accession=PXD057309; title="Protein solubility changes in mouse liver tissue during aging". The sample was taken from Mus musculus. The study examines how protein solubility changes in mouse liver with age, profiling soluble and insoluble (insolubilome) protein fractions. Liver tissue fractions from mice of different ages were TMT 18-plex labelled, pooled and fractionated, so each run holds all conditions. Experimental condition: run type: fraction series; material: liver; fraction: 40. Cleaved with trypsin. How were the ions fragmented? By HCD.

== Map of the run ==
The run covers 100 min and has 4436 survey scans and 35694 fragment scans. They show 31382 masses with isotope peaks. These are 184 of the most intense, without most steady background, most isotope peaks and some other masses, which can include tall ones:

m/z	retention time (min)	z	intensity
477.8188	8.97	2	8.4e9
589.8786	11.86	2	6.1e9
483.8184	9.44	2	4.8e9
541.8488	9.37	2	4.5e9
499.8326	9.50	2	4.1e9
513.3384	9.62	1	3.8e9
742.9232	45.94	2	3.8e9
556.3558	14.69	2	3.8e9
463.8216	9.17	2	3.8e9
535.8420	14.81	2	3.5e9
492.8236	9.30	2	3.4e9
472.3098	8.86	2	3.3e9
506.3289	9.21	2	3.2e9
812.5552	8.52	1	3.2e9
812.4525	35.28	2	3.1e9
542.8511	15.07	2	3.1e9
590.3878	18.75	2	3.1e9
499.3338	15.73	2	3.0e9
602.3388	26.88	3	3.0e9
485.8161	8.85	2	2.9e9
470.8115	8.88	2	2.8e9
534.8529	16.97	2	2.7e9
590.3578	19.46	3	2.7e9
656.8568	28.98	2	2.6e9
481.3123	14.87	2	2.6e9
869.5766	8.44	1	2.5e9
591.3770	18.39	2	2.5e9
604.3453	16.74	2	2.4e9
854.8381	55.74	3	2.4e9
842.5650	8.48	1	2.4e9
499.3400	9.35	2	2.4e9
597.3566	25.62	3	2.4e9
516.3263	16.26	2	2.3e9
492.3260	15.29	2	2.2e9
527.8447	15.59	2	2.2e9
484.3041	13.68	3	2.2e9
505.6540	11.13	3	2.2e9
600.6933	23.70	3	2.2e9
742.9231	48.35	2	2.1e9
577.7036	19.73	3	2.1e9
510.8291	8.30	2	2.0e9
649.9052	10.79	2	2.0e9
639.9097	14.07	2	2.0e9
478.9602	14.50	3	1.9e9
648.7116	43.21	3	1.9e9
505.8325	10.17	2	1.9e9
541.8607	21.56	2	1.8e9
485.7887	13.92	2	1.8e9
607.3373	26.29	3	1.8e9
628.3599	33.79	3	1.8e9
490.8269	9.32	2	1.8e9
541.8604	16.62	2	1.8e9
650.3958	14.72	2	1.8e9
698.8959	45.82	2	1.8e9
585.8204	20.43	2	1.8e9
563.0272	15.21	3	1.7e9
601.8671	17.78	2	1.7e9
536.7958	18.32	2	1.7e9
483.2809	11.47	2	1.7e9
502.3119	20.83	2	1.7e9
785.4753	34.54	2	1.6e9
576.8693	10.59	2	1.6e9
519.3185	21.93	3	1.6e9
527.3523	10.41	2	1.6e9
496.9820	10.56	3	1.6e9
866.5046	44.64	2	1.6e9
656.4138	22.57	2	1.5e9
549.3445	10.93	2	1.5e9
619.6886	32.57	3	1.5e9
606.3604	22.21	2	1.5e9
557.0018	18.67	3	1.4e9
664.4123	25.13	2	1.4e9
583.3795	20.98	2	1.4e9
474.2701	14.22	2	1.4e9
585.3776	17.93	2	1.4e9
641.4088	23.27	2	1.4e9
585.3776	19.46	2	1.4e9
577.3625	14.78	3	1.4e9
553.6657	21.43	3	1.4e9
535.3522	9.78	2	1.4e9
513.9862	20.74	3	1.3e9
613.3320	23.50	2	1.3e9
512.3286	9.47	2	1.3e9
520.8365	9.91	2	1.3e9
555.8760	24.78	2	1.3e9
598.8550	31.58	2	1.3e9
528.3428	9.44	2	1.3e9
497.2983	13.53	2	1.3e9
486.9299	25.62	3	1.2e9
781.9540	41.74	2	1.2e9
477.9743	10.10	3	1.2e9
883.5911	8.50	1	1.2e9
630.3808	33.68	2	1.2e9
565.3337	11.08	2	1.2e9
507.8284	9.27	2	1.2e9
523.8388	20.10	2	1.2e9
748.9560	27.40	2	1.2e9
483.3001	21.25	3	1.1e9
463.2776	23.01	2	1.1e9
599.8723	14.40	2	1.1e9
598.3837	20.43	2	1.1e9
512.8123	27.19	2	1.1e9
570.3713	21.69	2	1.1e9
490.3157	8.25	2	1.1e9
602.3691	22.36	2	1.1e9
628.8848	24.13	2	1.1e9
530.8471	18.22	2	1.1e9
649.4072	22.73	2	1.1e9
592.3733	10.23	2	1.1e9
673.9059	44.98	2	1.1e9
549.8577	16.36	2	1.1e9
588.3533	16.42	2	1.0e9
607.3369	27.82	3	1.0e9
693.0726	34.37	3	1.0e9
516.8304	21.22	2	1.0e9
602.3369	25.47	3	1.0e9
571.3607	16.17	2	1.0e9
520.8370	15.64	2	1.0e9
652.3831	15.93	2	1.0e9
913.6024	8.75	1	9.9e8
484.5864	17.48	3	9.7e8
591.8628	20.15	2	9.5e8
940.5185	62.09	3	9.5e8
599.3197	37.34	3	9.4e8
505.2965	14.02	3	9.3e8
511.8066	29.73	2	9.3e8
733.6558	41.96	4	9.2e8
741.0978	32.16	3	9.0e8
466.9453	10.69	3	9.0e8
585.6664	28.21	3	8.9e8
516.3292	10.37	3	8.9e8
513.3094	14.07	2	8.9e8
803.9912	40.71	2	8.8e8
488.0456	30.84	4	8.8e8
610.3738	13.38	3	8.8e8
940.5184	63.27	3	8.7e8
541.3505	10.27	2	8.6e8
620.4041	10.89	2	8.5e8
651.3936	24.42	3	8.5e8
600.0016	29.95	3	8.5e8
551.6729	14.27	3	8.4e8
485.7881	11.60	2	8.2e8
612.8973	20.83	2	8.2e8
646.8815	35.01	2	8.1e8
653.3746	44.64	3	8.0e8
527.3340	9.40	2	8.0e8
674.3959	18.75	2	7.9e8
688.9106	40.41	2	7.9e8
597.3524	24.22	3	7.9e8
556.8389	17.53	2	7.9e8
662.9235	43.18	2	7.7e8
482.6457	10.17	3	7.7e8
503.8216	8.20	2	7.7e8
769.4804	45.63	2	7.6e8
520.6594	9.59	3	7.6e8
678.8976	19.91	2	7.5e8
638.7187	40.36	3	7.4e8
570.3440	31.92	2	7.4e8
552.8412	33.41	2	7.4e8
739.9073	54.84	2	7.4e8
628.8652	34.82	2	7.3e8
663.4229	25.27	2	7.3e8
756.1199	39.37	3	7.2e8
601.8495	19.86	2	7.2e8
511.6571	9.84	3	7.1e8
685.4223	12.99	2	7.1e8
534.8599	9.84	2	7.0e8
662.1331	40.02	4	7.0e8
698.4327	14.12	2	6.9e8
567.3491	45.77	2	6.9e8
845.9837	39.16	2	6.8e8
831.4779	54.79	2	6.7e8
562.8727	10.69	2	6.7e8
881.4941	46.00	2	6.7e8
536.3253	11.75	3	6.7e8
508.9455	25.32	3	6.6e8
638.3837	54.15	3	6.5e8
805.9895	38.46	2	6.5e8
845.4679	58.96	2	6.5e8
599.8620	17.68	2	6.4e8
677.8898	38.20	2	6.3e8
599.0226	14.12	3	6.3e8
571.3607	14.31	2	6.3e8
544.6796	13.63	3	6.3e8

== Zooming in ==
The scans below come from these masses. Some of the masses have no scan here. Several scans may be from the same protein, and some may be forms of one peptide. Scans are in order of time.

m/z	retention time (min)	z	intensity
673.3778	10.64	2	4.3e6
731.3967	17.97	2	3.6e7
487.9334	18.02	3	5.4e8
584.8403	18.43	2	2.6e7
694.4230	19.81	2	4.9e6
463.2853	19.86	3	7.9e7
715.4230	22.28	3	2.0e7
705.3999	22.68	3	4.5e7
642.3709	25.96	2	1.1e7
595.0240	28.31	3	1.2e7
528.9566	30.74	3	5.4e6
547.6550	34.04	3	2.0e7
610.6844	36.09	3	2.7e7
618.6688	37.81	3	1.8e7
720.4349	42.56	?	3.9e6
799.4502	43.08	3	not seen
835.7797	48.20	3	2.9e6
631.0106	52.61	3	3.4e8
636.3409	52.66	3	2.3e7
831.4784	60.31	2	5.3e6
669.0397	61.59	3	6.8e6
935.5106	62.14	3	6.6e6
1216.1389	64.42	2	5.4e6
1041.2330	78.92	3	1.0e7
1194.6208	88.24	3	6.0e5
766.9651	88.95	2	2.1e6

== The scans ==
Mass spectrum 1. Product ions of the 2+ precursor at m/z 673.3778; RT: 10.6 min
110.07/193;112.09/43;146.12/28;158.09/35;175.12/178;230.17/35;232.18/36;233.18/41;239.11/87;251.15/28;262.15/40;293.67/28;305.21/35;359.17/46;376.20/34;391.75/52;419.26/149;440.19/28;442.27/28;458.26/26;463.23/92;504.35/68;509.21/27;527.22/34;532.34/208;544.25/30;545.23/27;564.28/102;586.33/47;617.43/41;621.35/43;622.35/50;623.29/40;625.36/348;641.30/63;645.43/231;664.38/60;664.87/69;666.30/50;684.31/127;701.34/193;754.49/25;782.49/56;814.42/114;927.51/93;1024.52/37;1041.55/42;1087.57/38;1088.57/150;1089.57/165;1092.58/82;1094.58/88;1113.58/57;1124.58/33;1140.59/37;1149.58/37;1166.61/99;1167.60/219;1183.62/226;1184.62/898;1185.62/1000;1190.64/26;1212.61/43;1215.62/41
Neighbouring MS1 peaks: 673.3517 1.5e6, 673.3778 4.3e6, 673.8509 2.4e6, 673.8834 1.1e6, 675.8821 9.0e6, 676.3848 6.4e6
What each peak is: {"imm(H)": 110.07, "imm(R-NH3)": 112.09, "y1-NH3": 158.09, "y1": 175.12, "y2": 262.15, "cleaved tag": 305.21, "y3-NH3": 359.17, "y3": 376.20, "b4 2+": 391.75, "b1": 419.26, "int(HTSN)": 440.19, "b5 2+": 442.27, "y4": 463.23, "a2": 504.35, "b2": 532.34, "y5": 564.28, "b8 2+": 586.33, "a3": 617.43, "b3": 645.43, "precursor-H2O 2+": 664.38, "precursor-NH3 2+": 664.87, "y6-NH3": 684.31, "y6": 701.34, "a4": 754.49, "b4": 782.49, "y7": 814.42, "y8": 927.51}
Possible identities:
1. [+304.2071]-NLIHTSNSR, probability 90%
Source protein: Basement membrane-specific heparan sulfate proteoglycan core protein (Hspg2, Q05793)

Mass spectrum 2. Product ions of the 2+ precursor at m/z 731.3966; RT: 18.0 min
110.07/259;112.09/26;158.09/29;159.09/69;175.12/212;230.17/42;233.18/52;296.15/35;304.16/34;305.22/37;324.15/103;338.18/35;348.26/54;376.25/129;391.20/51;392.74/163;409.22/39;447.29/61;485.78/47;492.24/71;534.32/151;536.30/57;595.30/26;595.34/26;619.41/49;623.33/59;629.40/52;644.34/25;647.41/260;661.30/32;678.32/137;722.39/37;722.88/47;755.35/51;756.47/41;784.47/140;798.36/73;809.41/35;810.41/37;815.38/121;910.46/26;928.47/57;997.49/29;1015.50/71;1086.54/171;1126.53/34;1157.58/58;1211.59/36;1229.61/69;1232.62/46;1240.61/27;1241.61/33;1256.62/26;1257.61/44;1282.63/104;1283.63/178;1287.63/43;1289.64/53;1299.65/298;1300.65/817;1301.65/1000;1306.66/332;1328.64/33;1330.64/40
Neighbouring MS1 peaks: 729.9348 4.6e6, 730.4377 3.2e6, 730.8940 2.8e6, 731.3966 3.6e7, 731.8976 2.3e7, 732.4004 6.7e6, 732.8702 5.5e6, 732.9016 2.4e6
What each peak is: {"imm(H)": 110.07, "imm(R-NH3)": 112.09, "y1-NH3": 158.09, "imm(W)": 159.09, "y1": 175.12, "int(HW-CO)": 296.15, "y2": 304.16, "cleaved tag": 305.22, "int(HW)": 324.15, "int(SLH)": 338.18, "a1": 348.26, "b1": 376.25, "y3": 391.20, "b5 2+": 392.74, "int(ASLH)": 409.22, "b2": 447.29, "b6 2+": 485.78, "y4": 492.24, "b3": 534.32, "b7 2+": 536.30, "a4": 619.41, "b4-H2O": 629.40, "b9 2+": 644.34, "b4": 647.41, "y5-NH3": 661.30, "y5": 678.32, "precursor-H2O 2+": 722.39, "precursor-NH3 2+": 722.88, "a5": 756.47, "b5": 784.47, "y6-NH3": 798.36, "y6": 815.38, "y7-H2O": 910.46, "y7": 928.47, "y8-H2O": 997.49, "y8": 1015.50, "y9": 1086.54}
Possible identities:
1. [+304.2071]-AASLHWTSER, probability 99%
Source protein: Succinate dehydrogenase [ubiquinone] cytochrome b small subunit, mitochondrial (Sdhd, Q9CXV1)

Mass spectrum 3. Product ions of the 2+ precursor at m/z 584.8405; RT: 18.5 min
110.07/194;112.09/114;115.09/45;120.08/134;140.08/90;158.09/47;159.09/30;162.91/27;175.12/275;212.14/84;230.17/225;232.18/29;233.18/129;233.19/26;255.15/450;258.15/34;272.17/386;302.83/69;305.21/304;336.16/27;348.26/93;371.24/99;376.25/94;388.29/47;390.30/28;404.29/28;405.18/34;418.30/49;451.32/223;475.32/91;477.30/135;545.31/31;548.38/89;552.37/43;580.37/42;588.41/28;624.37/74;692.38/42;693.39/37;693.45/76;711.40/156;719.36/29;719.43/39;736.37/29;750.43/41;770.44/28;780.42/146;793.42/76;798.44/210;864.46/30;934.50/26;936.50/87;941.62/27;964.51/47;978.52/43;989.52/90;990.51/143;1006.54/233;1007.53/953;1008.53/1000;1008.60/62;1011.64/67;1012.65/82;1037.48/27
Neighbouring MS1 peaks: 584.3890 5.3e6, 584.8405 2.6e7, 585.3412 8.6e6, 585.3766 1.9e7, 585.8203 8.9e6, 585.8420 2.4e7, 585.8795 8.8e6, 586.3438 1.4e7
What each peak is: {"imm(R-NH3)": 112.09, "imm(F)": 120.08, "y1-NH3": 158.09, "y1": 175.12, "y2-NH3": 255.15, "y2": 272.17, "cleaved tag": 305.21, "int(TFS)": 336.16, "a1": 348.26, "y3": 371.24, "b1": 376.25, "b2": 477.30, "y5": 545.31, "b3": 624.37, "y6": 692.38, "b4-H2O": 693.39, "b4": 711.40, "a5": 770.44, "b5-H2O": 780.42, "y7": 793.42, "b5": 798.44}
Possible identities:
1. [+304.2071]-ATFSSVPR, probability 99%
Source protein: Basement membrane-specific heparan sulfate proteoglycan core protein (Hspg2, Q05793)

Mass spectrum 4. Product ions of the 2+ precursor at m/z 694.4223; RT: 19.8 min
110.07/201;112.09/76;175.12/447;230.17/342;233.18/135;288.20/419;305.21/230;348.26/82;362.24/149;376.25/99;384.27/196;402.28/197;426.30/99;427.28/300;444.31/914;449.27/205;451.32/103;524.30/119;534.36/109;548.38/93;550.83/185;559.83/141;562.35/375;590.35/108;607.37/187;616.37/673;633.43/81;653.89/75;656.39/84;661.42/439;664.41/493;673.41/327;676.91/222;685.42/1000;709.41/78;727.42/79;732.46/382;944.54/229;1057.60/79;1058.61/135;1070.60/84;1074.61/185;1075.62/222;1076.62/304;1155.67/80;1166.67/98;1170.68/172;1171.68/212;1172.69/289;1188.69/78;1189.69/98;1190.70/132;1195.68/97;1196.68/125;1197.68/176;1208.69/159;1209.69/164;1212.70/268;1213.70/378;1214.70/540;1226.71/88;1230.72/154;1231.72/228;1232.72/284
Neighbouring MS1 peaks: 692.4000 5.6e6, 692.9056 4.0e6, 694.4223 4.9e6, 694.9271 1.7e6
What each peak is: {"imm(R-NH3)": 112.09, "y1": 175.12, "y2": 288.20, "cleaved tag": 305.21, "b1": 362.24, "y3-H2O": 426.30, "y3-NH3": 427.28, "y3": 444.31, "b2": 449.27, "a3": 534.36, "b8 2+": 550.83, "b3": 562.35, "b9 2+": 607.37, "a4": 633.43, "y5": 656.39, "b4": 661.42, "precursor-H2O 2+": 685.42, "y6-H2O": 709.41, "y6": 727.42, "b5": 732.46, "b7": 944.54}
Possible identities:
1. [+304.2071]-GSLVAPDRLR, probability 99%
Source protein: Alanine--tRNA ligase, cytoplasmic (Aars1, Q8BGQ7)

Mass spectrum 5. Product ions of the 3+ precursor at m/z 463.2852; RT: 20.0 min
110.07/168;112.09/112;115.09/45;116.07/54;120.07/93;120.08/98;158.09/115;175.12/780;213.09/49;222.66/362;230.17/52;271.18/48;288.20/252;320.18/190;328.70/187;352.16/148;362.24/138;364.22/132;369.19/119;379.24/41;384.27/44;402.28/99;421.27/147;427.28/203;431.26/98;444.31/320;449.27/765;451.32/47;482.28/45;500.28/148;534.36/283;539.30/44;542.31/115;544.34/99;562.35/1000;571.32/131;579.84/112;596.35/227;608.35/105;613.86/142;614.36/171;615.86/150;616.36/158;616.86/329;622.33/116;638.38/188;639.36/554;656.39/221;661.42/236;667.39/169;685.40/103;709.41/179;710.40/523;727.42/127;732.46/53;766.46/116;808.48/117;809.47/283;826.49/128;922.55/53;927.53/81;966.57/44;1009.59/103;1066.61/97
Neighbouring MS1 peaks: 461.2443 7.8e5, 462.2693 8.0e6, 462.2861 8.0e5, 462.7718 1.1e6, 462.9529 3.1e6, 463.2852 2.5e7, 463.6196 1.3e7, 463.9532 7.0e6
Same neutral mass as scan 4, in a different charge state and at about the same time. The peaks in common include that scan's b3, b4, b5, y1, y2, y3, y5 and y6.
What each peak is: {"imm(R-NH3)": 112.09, "y1-NH3": 158.09, "y1": 175.12, "int(PD)": 213.09, "y3 2+": 222.66, "y2-NH3": 271.18, "y2": 288.20, "y5-NH3 2+": 320.18, "y5 2+": 328.70, "b1": 362.24, "y6 2+": 364.22, "int(PDR)": 369.19, "a2": 421.27, "y3-NH3": 427.28, "b2-H2O": 431.26, "y3": 444.31, "b2": 449.27, "int(PDRL)": 482.28, "a3": 534.36, "y4-NH3": 542.31, "b3-H2O": 544.34, "b3": 562.35, "y5-H2O": 638.38, "y5-NH3": 639.36, "y5": 656.39, "b4": 661.42, "y6-H2O": 709.41, "y6-NH3": 710.40, "y6": 727.42, "b5": 732.46, "y7-H2O": 808.48, "y7-NH3": 809.47, "y7": 826.49, "y8-NH3": 922.55, "y9-NH3": 1009.59}
Possible identities:
1. [+304.2071]-GSLVAPDRLR, probability 99%
Source protein: Alanine--tRNA ligase, cytoplasmic (Aars1, Q8BGQ7)

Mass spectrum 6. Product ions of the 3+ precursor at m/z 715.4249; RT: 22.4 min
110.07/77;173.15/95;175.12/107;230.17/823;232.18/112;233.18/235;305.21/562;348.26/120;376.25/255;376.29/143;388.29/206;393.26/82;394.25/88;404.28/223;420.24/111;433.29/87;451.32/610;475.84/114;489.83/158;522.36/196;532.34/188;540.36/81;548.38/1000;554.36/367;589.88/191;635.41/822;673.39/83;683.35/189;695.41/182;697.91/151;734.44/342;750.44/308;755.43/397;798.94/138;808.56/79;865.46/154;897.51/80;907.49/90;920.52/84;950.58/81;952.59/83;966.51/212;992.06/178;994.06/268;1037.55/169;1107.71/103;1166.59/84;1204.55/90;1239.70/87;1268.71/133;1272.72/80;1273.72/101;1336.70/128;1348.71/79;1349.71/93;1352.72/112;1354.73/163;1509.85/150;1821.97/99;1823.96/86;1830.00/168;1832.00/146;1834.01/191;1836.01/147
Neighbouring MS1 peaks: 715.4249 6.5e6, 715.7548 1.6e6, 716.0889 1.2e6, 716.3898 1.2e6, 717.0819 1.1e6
What each peak is: {"cleaved tag": 305.21, "a1": 348.26, "b1": 376.25, "b3 2+": 433.29, "y1": 451.32, "b4 2+": 489.83, "y2": 548.38, "b5 2+": 554.36, "b6 2+": 589.88, "y3": 635.41, "b8 2+": 697.91, "y4": 750.44, "b9 2+": 755.43, "b10 2+": 798.94, "b2": 808.56, "y5": 865.46, "y6": 966.51, "y7": 1037.55, "b5": 1107.71, "y8": 1166.59, "y10": 1336.70, "b9": 1509.85}
Possible identities:
1. [+304.2071]-AK[+304.2071]GLEATDDSPK[+304.2071], probability 99%
Source protein: Alanine--tRNA ligase, cytoplasmic (Aars1, Q8BGQ7)

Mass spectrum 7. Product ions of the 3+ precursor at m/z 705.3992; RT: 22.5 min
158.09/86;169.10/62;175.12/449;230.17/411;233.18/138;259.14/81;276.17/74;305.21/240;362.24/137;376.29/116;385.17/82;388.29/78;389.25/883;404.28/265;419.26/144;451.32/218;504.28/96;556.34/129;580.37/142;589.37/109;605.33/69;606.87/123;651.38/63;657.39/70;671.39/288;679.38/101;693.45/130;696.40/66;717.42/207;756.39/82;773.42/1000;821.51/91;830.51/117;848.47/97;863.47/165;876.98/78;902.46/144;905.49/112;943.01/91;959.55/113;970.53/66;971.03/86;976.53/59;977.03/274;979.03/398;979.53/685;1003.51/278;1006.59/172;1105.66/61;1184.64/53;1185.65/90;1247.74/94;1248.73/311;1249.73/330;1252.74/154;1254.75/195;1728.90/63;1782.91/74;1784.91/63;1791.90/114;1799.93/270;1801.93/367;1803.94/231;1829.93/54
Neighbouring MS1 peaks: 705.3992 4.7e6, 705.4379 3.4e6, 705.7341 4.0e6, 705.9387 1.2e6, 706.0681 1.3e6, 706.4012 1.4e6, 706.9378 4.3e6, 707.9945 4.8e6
What each peak is: {"y1-NH3": 158.09, "y1": 175.12, "y2-NH3": 259.14, "y2": 276.17, "cleaved tag": 305.21, "b1": 362.24, "int(PATD)": 385.17, "y3": 389.25, "b2": 419.26, "y4": 504.28, "b5 2+": 556.34, "y5": 605.33, "b6 2+": 606.87, "a4": 651.38, "b7 2+": 671.39, "b4": 679.38, "y7-NH3": 756.39, "y7": 773.42, "y12 2+": 848.47, "b11 2+": 863.47, "y13 2+": 876.98, "y8": 902.46, "y9": 1003.51}
Possible identities:
1. [+304.2071]-GGPYK[+304.2071]TEPATDLTR, probability 99%
Source protein: Lanosterol synthase (Lss, Q8BLN5)

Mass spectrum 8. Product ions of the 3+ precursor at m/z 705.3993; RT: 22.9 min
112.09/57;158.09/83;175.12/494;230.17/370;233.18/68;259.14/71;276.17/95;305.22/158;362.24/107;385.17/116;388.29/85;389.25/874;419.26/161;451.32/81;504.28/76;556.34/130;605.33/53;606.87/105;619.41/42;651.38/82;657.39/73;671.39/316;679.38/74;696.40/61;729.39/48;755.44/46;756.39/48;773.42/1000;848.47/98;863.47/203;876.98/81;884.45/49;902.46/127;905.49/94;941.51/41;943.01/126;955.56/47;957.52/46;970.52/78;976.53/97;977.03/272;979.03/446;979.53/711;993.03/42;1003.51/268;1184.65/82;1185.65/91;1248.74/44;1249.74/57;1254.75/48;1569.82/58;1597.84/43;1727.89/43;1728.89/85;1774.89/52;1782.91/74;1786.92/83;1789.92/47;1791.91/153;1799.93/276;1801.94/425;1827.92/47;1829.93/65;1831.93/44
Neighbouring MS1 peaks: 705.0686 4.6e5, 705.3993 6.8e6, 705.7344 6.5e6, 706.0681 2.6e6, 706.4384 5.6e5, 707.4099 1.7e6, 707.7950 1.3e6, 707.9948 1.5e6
Same precursor as scan 7 and at about the same time. Recurring here: that scan's y3, y4, y5, y7, y8, y9, y12 2+ and y13 2+.
What each peak is: {"imm(R-NH3)": 112.09, "y1-NH3": 158.09, "y1": 175.12, "y2-NH3": 259.14, "y2": 276.17, "cleaved tag": 305.22, "b1": 362.24, "int(PATD)": 385.17, "y3": 389.25, "b2": 419.26, "y4": 504.28, "b5 2+": 556.34, "y5": 605.33, "b6 2+": 606.87, "a4": 651.38, "b7 2+": 671.39, "b4": 679.38, "b9 2+": 755.44, "y7-NH3": 756.39, "y7": 773.42, "y12 2+": 848.47, "b11 2+": 863.47, "y13 2+": 876.98, "y8-H2O": 884.45, "y8": 902.46, "y9": 1003.51}
Possible identities:
1. [+304.2071]-GGPYK[+304.2071]TEPATDLTR, probability 99%
Source protein: Lanosterol synthase (Lss, Q8BLN5)

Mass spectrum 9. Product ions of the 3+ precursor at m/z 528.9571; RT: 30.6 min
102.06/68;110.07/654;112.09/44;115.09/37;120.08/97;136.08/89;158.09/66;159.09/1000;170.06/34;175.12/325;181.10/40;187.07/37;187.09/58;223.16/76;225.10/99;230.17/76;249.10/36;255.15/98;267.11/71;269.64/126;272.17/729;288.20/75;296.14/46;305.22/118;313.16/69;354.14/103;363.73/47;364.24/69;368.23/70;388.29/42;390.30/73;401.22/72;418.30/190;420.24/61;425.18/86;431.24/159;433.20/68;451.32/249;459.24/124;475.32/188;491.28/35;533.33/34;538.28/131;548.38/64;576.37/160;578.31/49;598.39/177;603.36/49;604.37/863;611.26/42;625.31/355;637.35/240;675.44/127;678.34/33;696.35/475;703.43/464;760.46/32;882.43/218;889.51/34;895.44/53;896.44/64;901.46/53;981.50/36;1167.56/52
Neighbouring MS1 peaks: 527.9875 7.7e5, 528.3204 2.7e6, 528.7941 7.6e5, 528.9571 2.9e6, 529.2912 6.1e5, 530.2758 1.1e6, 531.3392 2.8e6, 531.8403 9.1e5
What each peak is: {"imm(E)": 102.06, "imm(H)": 110.07, "imm(R-NH3)": 112.09, "y1-NH3": 158.09, "imm(W)": 159.09, "y1": 175.12, "int(GE)": 187.07, "int(SH)": 225.10, "int(HE-H2O)": 249.10, "y2-NH3": 255.15, "int(HE)": 267.11, "y4 2+": 269.64, "y2": 272.17, "int(ASH)": 296.14, "cleaved tag": 305.22, "y5 2+": 313.16, "int(SHE)": 354.14, "a1": 390.30, "y3": 401.22, "b1": 418.30, "int(ASHE)": 425.18, "y7-NH3 2+": 433.20, "b2": 475.32, "y4": 538.28, "a3": 576.37, "b3": 604.37, "y5": 625.31, "a4": 675.44, "y6-H2O": 678.34, "y6": 696.35, "b4": 703.43, "y7": 882.43, "b5": 889.51, "y8": 981.50, "y10": 1167.56}
Possible identities:
1. [+304.2071]-IGEVWASHEPR, probability 99%
Source protein: Protein ELYS (Ahctf1, Q8CJF7)

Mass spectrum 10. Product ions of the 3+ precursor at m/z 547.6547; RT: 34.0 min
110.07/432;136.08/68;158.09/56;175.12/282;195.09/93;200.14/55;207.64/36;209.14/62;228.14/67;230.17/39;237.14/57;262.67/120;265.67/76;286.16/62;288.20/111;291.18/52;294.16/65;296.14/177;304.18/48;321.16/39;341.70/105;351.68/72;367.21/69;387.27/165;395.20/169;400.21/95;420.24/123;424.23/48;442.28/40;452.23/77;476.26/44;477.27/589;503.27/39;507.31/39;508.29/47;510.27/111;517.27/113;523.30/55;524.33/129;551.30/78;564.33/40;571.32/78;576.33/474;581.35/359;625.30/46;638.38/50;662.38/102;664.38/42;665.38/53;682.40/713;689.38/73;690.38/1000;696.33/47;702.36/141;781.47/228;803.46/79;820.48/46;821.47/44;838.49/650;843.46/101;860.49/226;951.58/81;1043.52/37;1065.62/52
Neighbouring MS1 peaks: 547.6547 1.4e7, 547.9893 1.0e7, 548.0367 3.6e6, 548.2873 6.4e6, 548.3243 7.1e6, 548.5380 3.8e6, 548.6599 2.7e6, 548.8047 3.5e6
What each peak is: {"imm(H)": 110.07, "y1-NH3": 158.09, "y1": 175.12, "int(GH)": 195.09, "int(NL-CO)": 200.14, "int(HV-CO)": 209.14, "int(NL)": 228.14, "int(HV)": 237.14, "y4 2+": 262.67, "y2": 288.20, "y5 2+": 291.18, "int(GHV)": 294.16, "int(TGH)": 296.14, "y6 2+": 341.70, "y3": 387.27, "int(VTGH)": 395.20, "b1": 420.24, "b2": 477.27, "y4-NH3": 507.31, "y4": 524.33, "y5-NH3": 564.33, "b3": 576.33, "y5": 581.35, "a4": 662.38, "y6-NH3": 665.38, "y6": 682.40, "b4": 690.38, "y7": 781.47, "b5": 803.46, "y8-H2O": 820.48, "y8-NH3": 821.47, "y8": 838.49, "b6-NH3": 843.46, "b6": 860.49, "y9": 951.58, "y10": 1065.62}
Possible identities:
1. [+304.2071]-DGVNLGVTGHVLR, probability 99%
Source protein: Sialoadhesin (Siglec1, Q62230)

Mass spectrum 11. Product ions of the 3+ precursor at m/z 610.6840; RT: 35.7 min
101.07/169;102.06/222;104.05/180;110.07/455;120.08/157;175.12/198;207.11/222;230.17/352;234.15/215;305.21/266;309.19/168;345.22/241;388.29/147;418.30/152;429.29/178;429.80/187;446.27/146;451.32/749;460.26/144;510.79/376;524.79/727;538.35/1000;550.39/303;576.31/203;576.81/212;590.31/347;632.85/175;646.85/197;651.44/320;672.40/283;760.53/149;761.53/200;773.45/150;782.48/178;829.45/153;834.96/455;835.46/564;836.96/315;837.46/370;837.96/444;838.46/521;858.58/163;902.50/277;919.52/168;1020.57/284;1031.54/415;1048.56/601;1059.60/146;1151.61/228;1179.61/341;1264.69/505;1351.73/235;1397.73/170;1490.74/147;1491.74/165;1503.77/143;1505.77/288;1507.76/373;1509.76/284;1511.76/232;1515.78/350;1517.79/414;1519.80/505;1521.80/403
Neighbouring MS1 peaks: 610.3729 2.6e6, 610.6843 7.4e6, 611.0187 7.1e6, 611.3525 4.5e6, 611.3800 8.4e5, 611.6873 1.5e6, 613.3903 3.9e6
What each peak is: {"imm(E)": 102.06, "imm(M)": 104.05, "cleaved tag": 305.21, "b3 2+": 345.22, "b1": 418.30, "y1": 451.32, "b5 2+": 460.26, "b6 2+": 524.79, "y2": 538.35, "b7 2+": 590.31, "b8 2+": 646.85, "y3": 651.44, "b3-NH3": 672.40, "b4-NH3": 773.45, "y4": 782.48, "b5-NH3": 902.50, "b5": 919.52, "a6": 1020.57, "b6-NH3": 1031.54, "b6": 1048.56, "a7": 1151.61, "b7": 1179.61}
Possible identities:
1. [+304.2071]-LRDTEEMLSK[+304.2071], probability 99%
Source protein: Charged multivesicular body protein 4b (Chmp4b, Q9D8B3)

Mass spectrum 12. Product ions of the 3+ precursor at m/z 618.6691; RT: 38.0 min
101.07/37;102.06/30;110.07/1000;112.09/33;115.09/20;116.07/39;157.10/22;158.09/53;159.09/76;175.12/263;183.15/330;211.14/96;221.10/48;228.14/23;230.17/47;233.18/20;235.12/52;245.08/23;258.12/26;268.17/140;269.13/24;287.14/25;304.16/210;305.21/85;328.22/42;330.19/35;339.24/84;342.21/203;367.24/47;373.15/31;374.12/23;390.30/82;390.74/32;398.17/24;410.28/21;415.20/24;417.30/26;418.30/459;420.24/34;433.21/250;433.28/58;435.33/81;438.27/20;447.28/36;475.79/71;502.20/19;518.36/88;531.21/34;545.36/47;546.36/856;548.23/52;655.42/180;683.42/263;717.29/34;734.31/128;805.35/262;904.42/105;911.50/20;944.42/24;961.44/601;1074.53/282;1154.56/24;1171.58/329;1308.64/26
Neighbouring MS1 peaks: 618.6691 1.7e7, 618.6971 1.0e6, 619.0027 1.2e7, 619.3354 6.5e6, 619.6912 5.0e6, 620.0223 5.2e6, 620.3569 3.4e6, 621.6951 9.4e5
What each peak is: {"imm(Q)": 101.07, "imm(E)": 102.06, "imm(H)": 110.07, "imm(R-NH3)": 112.09, "int(GV)": 157.10, "y1-NH3": 158.09, "imm(W)": 159.09, "y1": 175.12, "int(PL-CO)": 183.15, "int(PL)": 211.14, "int(GVA)": 228.14, "int(HP)": 235.12, "int(DE)": 245.08, "int(AW)": 258.12, "int(PLG)": 268.17, "y2-NH3": 287.14, "y2": 304.16, "cleaved tag": 305.21, "b3 2+": 342.21, "int(PLGV)": 367.24, "int(AWD)": 373.15, "int(DEE)": 374.12, "a1": 390.30, "b4 2+": 390.74, "y3-H2O": 415.20, "b1": 418.30, "y3": 433.21, "b5-H2O 2+": 438.27, "b5 2+": 447.28, "b6 2+": 475.79, "int(AWDE)": 502.20, "a2": 518.36, "y4-NH3": 531.21, "b2": 546.36, "y4": 548.23, "a3": 655.42, "b3": 683.42, "y5-NH3": 717.29, "y5": 734.31, "y6": 805.35, "y7": 904.42, "y8-NH3": 944.42, "y8": 961.44, "y9": 1074.53, "y10-NH3": 1154.56, "y10": 1171.58, "y11": 1308.64}
Possible identities:
1. [+304.2071]-LQHPLGVAWDEER, probability 99%
Source protein: NHL repeat-containing protein 2 (Nhlrc2, Q8BZW8)

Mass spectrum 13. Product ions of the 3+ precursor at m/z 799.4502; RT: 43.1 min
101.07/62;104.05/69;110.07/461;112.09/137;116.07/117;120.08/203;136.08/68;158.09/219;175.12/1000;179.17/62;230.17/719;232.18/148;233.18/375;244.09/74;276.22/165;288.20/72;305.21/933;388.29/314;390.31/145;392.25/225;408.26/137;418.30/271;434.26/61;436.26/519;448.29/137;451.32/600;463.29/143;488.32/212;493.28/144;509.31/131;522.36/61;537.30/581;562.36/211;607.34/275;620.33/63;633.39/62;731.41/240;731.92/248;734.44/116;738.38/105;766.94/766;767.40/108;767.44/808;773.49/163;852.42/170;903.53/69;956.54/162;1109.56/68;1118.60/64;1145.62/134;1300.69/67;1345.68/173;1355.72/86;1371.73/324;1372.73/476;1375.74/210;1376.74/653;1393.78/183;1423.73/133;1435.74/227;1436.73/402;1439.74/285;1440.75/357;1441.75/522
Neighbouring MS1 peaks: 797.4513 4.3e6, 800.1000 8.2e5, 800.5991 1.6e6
What each peak is: {"imm(R-NH3)": 112.09, "cleaved tag": 305.21, "b1": 392.25, "y1": 451.32, "b2": 463.29, "b3": 562.36, "b4": 633.39, "y11 2+": 731.92, "b5": 734.44}
Possible identities:
1. [+304.2071]-SAVATAESLGLDRPASDK[+304.2071], probability 70%
Source protein: BCL-6 corepressor (Bcor, Q8CGN4), if the peptide is right

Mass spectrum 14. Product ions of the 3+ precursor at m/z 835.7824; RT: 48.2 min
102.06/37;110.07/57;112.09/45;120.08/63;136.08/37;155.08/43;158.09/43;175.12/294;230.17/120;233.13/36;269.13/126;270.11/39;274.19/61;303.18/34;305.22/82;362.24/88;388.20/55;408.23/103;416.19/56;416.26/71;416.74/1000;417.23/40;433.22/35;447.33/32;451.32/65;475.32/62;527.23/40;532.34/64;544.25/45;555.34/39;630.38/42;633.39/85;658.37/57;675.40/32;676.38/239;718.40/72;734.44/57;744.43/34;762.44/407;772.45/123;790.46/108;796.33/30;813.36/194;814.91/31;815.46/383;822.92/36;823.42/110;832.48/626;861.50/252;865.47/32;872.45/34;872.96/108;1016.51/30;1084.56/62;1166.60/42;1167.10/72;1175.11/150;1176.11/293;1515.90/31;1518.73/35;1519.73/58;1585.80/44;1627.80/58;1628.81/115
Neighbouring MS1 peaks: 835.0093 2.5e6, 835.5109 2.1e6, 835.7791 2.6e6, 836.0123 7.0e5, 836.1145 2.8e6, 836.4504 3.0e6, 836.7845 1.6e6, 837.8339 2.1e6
What each peak is: {"imm(E)": 102.06, "imm(R-NH3)": 112.09, "imm(F)": 120.08, "imm(Y)": 136.08, "int(PG)": 155.08, "y1-NH3": 158.09, "y1": 175.12, "int(PGN)": 269.13, "int(GPD)": 270.11, "cleaved tag": 305.22, "b1": 362.24, "y6-NH3 2+": 408.23, "int(PGNF)": 416.19, "y3": 416.26, "y6 2+": 416.74, "int(PYR)": 417.23, "a2": 447.33, "b2": 475.32, "b3": 532.34, "int(PGNFQ)": 544.25, "y4-NH3": 555.34, "b4": 633.39, "int(PYRQL)": 658.37, "y5-NH3": 718.40, "a5": 734.44, "b5-H2O": 744.43, "b5": 762.44, "y6-NH3": 815.46, "y14 2+": 822.92, "y6": 832.48, "b6": 861.50, "y15 2+": 872.45, "y9-NH3": 1084.56, "y14-NH3": 1627.80, "y14-NH3 M+1": 1628.81}
Possible identities:
1. [+304.2071]-GLGTEVPGNFQGPDPYRQLR, probability 90%
Source protein: Transmembrane protein 205 (Tmem205, Q91XE8)

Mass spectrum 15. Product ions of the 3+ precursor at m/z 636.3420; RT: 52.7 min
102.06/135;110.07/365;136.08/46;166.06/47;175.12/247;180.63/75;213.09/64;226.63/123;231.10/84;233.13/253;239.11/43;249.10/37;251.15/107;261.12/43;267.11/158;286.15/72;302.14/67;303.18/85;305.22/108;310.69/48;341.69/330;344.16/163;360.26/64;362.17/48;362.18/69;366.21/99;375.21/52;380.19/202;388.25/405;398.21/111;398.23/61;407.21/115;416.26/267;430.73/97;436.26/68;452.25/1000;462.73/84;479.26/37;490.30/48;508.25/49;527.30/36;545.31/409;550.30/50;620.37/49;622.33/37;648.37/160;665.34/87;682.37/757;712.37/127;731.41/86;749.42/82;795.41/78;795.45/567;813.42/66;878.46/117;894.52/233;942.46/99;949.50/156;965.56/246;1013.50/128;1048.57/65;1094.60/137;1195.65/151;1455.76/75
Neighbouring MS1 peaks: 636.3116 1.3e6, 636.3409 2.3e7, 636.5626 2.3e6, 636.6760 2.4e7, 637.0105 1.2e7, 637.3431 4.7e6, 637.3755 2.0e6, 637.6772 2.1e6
What each peak is: {"imm(E)": 102.06, "imm(H)": 110.07, "imm(Y)": 136.08, "y1": 175.12, "int(TE-H2O)": 213.09, "int(TE)": 231.10, "int(PY-CO)": 233.13, "int(HE-CO)": 239.11, "int(HE-H2O)": 249.10, "int(IH)": 251.15, "int(PY)": 261.12, "int(HE)": 267.11, "y2-NH3": 286.15, "int(TEA)": 302.14, "y2": 303.18, "cleaved tag": 305.22, "y5 2+": 341.69, "int(PYT-H2O)": 344.16, "int(PYT)": 362.17, "int(IHE-H2O)": 362.18, "int(IHE)": 380.19, "y6 2+": 398.23, "y3": 416.26, "b1": 452.25, "int(VIHE)": 479.26, "int(HEIQ)": 508.25, "y4-H2O": 527.30, "y4": 545.31, "b3-CH4SO": 648.37, "y5-NH3": 665.34, "y5": 682.37, "b3": 712.37, "b4-CH4SO": 749.42, "b4-H2O": 795.41, "y6": 795.45, "b4": 813.42, "b5-CH4SO": 878.46, "y7": 894.52, "b5": 942.46, "b6-CH4SO": 949.50, "y8": 965.56, "b6": 1013.50, "b7-CH4SO": 1048.57, "y9": 1094.60, "y10": 1195.65, "y12": 1455.76}
Possible identities:
1. [+304.2071]-M[+15.9949]PYTEAVIHEIQR, probability 99%
Source protein: Cytochrome P450 2A4 (Cyp2a4, P15392) (or a close relative)

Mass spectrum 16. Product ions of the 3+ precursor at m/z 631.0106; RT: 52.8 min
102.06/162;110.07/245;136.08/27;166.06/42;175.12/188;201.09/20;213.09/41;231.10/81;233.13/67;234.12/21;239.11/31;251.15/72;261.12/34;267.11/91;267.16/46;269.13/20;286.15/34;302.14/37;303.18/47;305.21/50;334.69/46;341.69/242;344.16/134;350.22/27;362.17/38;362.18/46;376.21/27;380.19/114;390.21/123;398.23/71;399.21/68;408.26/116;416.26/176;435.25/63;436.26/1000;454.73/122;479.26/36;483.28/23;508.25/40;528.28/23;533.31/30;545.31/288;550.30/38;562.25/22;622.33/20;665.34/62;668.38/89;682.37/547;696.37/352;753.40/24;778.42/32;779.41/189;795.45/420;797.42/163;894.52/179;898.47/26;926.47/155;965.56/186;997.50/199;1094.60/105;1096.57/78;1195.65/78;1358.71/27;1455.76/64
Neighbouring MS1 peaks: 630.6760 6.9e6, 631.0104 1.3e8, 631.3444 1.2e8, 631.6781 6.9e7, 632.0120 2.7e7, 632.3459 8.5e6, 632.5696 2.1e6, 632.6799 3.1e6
Against scan 15, this peptide measures about 15.99 Da lighter. The peaks in common include that scan's y5 2+, y6, y6 2+, y7, y8, y9, y10 and y12. Moved by the same mass: that scan's b1 to 436.26, b3 to 696.37, b4 to 797.42, b5 to 926.47, b6 to 997.50.
What each peak is: {"imm(E)": 102.06, "imm(H)": 110.07, "imm(Y)": 136.08, "y1": 175.12, "int(EA)": 201.09, "int(TE-H2O)": 213.09, "int(TE)": 231.10, "int(PY-CO)": 233.13, "int(HE-CO)": 239.11, "int(IH)": 251.15, "int(PY)": 261.12, "int(HE)": 267.11, "y2-NH3": 286.15, "int(TEA)": 302.14, "y2": 303.18, "cleaved tag": 305.21, "y5 2+": 341.69, "int(PYT-H2O)": 344.16, "int(VIH)": 350.22, "int(PYT)": 362.17, "int(IHE-H2O)": 362.18, "int(IHE)": 380.19, "y6 2+": 398.23, "a1": 408.26, "y3": 416.26, "b1": 436.26, "int(VIHE)": 479.26, "y8 2+": 483.28, "int(HEIQ)": 508.25, "y4-NH3": 528.28, "b2": 533.31, "y4": 545.31, "int(PYTEA)": 562.25, "y5-NH3": 665.34, "a3": 668.38, "y5": 682.37, "b3": 696.37, "y6-NH3": 778.42, "b4-H2O": 779.41, "y6": 795.45, "b4": 797.42, "y7": 894.52, "a5": 898.47, "b5": 926.47, "y8": 965.56, "b6": 997.50, "y9": 1094.60, "b7": 1096.57, "y10": 1195.65, "y11": 1358.71, "y12": 1455.76}
Possible identities:
1. [+304.2071]-MPYTEAVIHEIQR, probability 99%
Source protein: Cytochrome P450 2A4 (Cyp2a4, P15392) (or a close relative)

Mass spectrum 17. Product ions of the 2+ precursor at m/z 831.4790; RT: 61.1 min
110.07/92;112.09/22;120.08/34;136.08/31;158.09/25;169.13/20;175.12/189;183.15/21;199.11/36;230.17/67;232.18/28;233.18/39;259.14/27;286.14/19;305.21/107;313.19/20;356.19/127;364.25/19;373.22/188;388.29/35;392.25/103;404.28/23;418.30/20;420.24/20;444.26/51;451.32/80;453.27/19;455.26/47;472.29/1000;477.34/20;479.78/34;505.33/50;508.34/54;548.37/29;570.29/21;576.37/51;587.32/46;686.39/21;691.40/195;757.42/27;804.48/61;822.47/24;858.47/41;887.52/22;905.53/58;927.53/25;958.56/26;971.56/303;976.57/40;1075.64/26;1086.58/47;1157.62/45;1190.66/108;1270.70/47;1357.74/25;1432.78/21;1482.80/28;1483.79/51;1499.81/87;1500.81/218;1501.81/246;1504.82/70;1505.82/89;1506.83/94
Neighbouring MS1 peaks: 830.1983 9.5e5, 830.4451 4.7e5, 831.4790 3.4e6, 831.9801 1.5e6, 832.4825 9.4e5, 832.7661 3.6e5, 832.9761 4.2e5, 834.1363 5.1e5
What each peak is: {"imm(R-NH3)": 112.09, "y1-NH3": 158.09, "y1": 175.12, "int(PT)": 199.11, "y2-NH3": 259.14, "int(AVD)": 286.14, "cleaved tag": 305.21, "y3-NH3": 356.19, "a1": 364.25, "y3": 373.22, "b1": 392.25, "y4-NH3": 455.26, "y4": 472.29, "a2": 477.34, "b2": 505.33, "a3": 548.37, "y5-NH3": 570.29, "b3": 576.37, "y5": 587.32, "y6": 686.39, "b4": 691.40, "y7": 757.42, "b5": 804.48, "precursor-H2O 2+": 822.47, "y8": 858.47, "b6-H2O": 887.52, "b6": 905.53, "b7-H2O": 958.56, "y9": 971.56, "b7": 976.57, "b8": 1075.64, "y10": 1086.58, "y11": 1157.62, "b9": 1190.66, "y12": 1270.70}
Possible identities:
1. [+304.2071]-SLADLTAVDVPTR, probability 99%
Source protein: NADH dehydrogenase [ubiquinone] iron-sulfur protein 3, mitochondrial (Ndufs3, Q9DCT2)

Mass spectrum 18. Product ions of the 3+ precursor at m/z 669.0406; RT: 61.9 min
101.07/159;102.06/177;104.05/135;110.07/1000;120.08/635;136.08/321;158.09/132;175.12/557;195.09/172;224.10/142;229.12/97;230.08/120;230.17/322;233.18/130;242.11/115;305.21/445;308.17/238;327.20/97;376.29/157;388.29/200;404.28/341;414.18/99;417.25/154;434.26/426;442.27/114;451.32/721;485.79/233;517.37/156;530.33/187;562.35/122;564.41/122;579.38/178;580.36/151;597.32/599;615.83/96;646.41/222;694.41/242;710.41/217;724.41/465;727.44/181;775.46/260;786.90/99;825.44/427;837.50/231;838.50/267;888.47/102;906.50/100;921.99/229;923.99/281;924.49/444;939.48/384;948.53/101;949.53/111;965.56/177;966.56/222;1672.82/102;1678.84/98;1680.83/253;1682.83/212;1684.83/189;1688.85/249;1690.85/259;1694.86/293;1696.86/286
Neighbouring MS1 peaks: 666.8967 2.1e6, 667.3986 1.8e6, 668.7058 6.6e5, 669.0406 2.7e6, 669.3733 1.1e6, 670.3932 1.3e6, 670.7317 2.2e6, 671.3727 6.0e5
What each peak is: {"imm(E)": 102.06, "imm(M)": 104.05, "imm(F)": 120.08, "cleaved tag": 305.21, "a1": 376.29, "b1": 404.28, "y4 2+": 442.27, "y1": 451.32, "y5 2+": 485.79, "b2": 517.37, "y2-H2O": 562.35, "y2": 580.36, "y7 2+": 615.83, "b3": 646.41, "y3-NH3": 710.41, "y3": 727.44, "b4": 775.46, "b5": 906.50}
Possible identities:
1. [+304.2071]-VLEEMESRFEK[+304.2071], probability 99%
Source protein: Protein lin-7 homolog C (Lin7c, O88952)

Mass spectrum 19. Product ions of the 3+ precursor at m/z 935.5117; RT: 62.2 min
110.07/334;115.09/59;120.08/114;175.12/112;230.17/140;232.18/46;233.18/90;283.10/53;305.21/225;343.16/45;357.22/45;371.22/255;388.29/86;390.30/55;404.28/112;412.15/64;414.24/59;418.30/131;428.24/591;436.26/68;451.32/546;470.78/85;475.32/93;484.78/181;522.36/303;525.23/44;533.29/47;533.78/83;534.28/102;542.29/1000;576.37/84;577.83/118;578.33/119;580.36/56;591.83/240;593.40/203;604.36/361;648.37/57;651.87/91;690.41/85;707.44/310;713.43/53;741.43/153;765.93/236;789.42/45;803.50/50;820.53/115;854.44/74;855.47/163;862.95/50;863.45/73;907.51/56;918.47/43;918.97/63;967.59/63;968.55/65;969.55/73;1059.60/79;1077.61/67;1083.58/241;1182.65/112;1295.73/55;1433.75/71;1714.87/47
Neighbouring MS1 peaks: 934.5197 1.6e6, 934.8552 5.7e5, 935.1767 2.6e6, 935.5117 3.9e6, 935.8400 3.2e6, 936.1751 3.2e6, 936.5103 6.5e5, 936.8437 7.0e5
What each peak is: {"imm(H)": 110.07, "imm(F)": 120.08, "cleaved tag": 305.21, "b4 2+": 371.22, "a1": 390.30, "b1": 418.30, "b5 2+": 428.24, "y1": 451.32, "b2": 475.32, "b6 2+": 484.78, "y2": 522.36, "b7-NH3 2+": 533.29, "a3": 576.37, "y3": 593.40, "b3": 604.36, "y4-NH3": 690.41, "y4": 707.44, "a4": 713.43, "b4": 741.43, "b12-NH3 2+": 789.42, "b5": 855.47, "b6": 968.55, "b6 M+1": 969.55}
Possible identities:
1. [+304.2071]-LGEHNINVLEGNEQFVNAAK[+304.2071], probability 95%
Source protein: trypsin (Prss3, Q792Z0)

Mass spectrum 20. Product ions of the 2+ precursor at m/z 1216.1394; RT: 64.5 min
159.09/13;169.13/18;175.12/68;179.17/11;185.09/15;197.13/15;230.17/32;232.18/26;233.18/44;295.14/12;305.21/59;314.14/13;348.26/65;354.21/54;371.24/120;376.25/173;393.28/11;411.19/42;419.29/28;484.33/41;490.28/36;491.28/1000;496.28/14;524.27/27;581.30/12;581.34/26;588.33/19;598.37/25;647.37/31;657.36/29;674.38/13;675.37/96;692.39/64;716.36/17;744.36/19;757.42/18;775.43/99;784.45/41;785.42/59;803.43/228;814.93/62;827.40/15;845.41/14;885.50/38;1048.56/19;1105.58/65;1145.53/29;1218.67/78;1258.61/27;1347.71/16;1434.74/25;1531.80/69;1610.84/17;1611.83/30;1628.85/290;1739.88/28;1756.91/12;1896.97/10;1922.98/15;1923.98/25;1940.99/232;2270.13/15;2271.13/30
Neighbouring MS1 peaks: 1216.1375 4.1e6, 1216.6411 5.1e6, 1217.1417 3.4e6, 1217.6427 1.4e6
What each peak is: {"imm(W)": 159.09, "int(PV-CO)": 169.13, "y1": 175.12, "int(PS)": 185.09, "int(PV)": 197.13, "cleaved tag": 305.21, "int(PSE)": 314.14, "a1": 348.26, "y3-NH3": 354.21, "y3": 371.24, "b1": 376.25, "int(PPSE)": 411.19, "y4": 484.33, "b2": 491.28, "int(PPSEL)": 524.27, "int(PPSELG)": 581.30, "y5-NH3": 581.34, "b3": 588.33, "y5": 598.37, "a4": 647.37, "b4-H2O": 657.36, "b4": 675.37, "a5": 775.43, "y6": 784.45, "b5-H2O": 785.42, "b5": 803.43, "y14 2+": 814.93, "y7": 885.50, "y8": 1048.56, "y9": 1105.58, "y10": 1218.67, "y11": 1347.71, "y12": 1434.74, "y13": 1531.80, "y14-H2O": 1610.84, "y14-NH3": 1611.83, "y14": 1628.85, "y15-NH3": 1739.88, "y15": 1756.91, "y17-H2O": 1922.98, "y17-NH3": 1923.98, "y17": 1940.99}
Possible identities:
1. [+304.2071]-ADPSQPPSELGYTWNIPVR, probability 99%
Source protein: Glutamyl aminopeptidase (Enpep, P16406)

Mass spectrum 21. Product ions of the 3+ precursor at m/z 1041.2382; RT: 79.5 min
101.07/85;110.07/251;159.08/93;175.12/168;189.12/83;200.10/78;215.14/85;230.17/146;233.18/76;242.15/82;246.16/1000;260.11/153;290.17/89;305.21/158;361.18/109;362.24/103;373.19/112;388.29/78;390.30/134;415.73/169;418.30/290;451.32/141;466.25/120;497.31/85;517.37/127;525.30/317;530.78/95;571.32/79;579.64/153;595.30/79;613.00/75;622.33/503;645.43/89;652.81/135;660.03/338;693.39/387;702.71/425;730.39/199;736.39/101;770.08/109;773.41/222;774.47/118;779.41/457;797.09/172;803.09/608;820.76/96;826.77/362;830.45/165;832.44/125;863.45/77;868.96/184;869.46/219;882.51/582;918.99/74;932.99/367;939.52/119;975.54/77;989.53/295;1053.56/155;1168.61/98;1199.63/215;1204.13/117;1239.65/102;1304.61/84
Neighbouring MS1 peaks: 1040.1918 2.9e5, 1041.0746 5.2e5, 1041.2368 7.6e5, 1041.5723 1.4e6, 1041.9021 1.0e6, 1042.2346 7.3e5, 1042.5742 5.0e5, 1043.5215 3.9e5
What each peak is: {"imm(Q)": 101.07, "imm(H)": 110.07, "y2": 189.12, "y3": 290.17, "cleaved tag": 305.21, "b1": 362.24, "b5 2+": 415.73, "b6 2+": 466.25, "a2": 497.31, "b2": 525.30, "b7 2+": 530.78, "b8 2+": 595.30, "b9 2+": 652.81, "b4": 693.39, "b5": 830.45, "b10 2+": 868.96, "b11 2+": 932.99, "b12 2+": 989.53, "b13 2+": 1053.56, "b15 2+": 1168.61, "b16 2+": 1204.13, "b17 2+": 1239.65, "b9": 1304.61}
Possible identities:
1. [+304.2071]-GYPAHTEEDK[+304.2071]QIQTEAAQLLTGL, probability 90%
Source protein: Regulator of microtubule dynamics protein 1 (Rmdn1, Q9DCV4)

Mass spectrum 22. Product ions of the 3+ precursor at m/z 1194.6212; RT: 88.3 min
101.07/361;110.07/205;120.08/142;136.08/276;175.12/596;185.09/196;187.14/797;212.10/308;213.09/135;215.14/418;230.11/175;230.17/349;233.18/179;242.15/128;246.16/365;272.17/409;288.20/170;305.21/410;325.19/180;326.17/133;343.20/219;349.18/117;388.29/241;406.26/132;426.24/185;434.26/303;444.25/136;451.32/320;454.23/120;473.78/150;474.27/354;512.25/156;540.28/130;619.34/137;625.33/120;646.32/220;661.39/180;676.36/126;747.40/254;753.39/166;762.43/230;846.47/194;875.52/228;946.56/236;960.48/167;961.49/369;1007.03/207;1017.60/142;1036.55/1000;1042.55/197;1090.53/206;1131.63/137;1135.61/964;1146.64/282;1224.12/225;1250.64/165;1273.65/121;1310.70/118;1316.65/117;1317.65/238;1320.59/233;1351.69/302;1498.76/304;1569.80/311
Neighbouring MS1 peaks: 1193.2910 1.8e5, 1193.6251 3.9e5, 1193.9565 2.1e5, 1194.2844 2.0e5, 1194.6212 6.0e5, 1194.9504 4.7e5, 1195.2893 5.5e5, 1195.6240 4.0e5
What each peak is: {"imm(Q)": 101.07, "imm(F)": 120.08, "imm(Y)": 136.08, "y1": 175.12, "int(PS)": 185.09, "int(QI)": 242.15, "cleaved tag": 305.21, "y3": 349.18, "a1": 406.26, "b1": 434.26, "y4": 512.25, "b4": 619.34, "y5": 625.33, "b5": 676.36, "b6": 747.40, "y6": 753.39, "b7": 846.47, "b8": 961.49, "b14 2+": 1007.03, "y9": 1036.55, "b15 2+": 1042.55, "b9": 1090.53, "y17 2+": 1131.63, "y10": 1135.61, "b18 2+": 1224.12, "y11": 1250.64, "b19 2+": 1273.65, "b11": 1320.59, "y12": 1351.69, "y13": 1498.76, "y14": 1569.80}
Possible identities:
1. [+304.2071]-EGGAGAVDEDDFIK[+304.2071]AFTDVPSVQIYSSR, probability 99%
Source protein: CLIP-associating protein 2 (Clasp2, Q8BRT1)

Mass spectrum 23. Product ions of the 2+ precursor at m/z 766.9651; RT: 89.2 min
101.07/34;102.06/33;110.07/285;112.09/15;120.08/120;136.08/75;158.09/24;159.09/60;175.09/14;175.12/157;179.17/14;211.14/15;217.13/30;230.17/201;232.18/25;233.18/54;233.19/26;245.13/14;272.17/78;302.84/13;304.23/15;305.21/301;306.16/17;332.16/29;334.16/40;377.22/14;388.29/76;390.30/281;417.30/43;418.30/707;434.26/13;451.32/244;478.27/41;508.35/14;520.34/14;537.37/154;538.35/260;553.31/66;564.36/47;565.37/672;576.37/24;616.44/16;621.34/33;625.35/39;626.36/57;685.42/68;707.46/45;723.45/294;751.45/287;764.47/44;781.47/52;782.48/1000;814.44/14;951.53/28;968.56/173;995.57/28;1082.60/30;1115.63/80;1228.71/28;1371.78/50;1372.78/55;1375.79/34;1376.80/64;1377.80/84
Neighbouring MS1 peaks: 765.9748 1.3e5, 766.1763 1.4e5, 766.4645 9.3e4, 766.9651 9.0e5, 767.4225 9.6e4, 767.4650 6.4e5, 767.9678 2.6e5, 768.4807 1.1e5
What each peak is: {"imm(F)": 120.08, "imm(W)": 159.09, "int(PF-CO)": 217.13, "int(PF)": 245.13, "cleaved tag": 305.21, "int(FW-CO)": 306.16, "int(PFS)": 332.16, "int(FW)": 334.16, "a1": 390.30, "b1": 418.30, "y1": 451.32, "y2-H2O": 520.34, "a2": 537.37, "y2": 538.35, "b2": 565.37, "y3": 685.42, "a3": 723.45, "b3": 751.45, "y4-H2O": 764.47, "y4": 782.48, "y5-NH3": 951.53, "y5": 968.56, "b5": 995.57, "b6": 1082.60, "y6": 1115.63}
Possible identities:
1. [+304.2071]-LFWPFSK[+304.2071], probability 99%
Source protein: Rab GTPase-activating protein 1 (Rabgap1, A2AWA9)

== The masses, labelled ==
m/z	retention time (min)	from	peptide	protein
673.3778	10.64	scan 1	[+304.2071]-NLIHTSNSR	Hspg2
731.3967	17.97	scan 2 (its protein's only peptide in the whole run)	[+304.2071]-AASLHWTSER	Sdhd (rests on one peptide)
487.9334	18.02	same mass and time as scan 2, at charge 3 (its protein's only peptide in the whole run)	[+304.2071]-AASLHWTSER	Sdhd (rests on one peptide)
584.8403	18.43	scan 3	[+304.2071]-ATFSSVPR	Hspg2
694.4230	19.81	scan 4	[+304.2071]-GSLVAPDRLR	Aars1
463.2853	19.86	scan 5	[+304.2071]-GSLVAPDRLR	Aars1
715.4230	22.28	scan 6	[+304.2071]-AK[+304.2071]GLEATDDSPK[+304.2071]	Aars1
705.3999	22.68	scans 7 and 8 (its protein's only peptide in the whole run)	[+304.2071]-GGPYK[+304.2071]TEPATDLTR	Lss (rests on one peptide)
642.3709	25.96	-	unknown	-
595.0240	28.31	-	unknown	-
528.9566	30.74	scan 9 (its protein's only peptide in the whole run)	[+304.2071]-IGEVWASHEPR	Ahctf1 (rests on one peptide)
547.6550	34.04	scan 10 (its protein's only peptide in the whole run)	[+304.2071]-DGVNLGVTGHVLR	Siglec1 (rests on one peptide)
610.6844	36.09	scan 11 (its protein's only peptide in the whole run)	[+304.2071]-LRDTEEMLSK[+304.2071]	Chmp4b (rests on one peptide)
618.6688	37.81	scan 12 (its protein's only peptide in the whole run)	[+304.2071]-LQHPLGVAWDEER	Nhlrc2 (rests on one peptide)
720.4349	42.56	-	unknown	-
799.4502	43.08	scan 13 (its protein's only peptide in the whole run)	[+304.2071]-SAVATAESLGLDRPASDK[+304.2071] (uncertain)	Bcor, if the peptide is right (rests on one peptide)
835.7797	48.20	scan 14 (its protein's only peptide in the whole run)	[+304.2071]-GLGTEVPGNFQGPDPYRQLR	Tmem205 (rests on one peptide)
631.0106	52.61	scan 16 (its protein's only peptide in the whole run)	[+304.2071]-MPYTEAVIHEIQR	Cyp2a4 (or a close relative) (rests on one peptide)
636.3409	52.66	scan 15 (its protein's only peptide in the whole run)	[+304.2071]-M[+15.9949]PYTEAVIHEIQR	Cyp2a4 (or a close relative) (rests on one peptide)
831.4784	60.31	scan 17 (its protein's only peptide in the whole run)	[+304.2071]-SLADLTAVDVPTR	Ndufs3 (rests on one peptide)
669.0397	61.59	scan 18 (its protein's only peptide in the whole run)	[+304.2071]-VLEEMESRFEK[+304.2071]	Lin7c (rests on one peptide)
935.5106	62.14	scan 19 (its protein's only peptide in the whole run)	[+304.2071]-LGEHNINVLEGNEQFVNAAK[+304.2071]	Prss3 (rests on one peptide)
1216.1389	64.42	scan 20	[+304.2071]-ADPSQPPSELGYTWNIPVR	Enpep
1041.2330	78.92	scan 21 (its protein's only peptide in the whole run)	[+304.2071]-GYPAHTEEDK[+304.2071]QIQTEAAQLLTGL	Rmdn1 (rests on one peptide)
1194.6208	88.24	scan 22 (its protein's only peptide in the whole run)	[+304.2071]-EGGAGAVDEDDFIK[+304.2071]AFTDVPSVQIYSSR	Clasp2 (rests on one peptide)
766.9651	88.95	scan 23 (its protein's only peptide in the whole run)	[+304.2071]-LFWPFSK[+304.2071]	Rabgap1 (rests on one peptide)

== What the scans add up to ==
- Scans 1 and 3: 2 peptides of Basement membrane-specific heparan sulfate proteoglycan core protein (Hspg2, Q05793). These scans cover residues 1495-1502 and 1749-1757 of its 3707 residues.
- Scans 4, 5 and 6: 2 peptides of Alanine--tRNA ligase, cytoplasmic (Aars1, Q8BGQ7). These scans cover residues 475-486 and 626-635 of its 968 residues.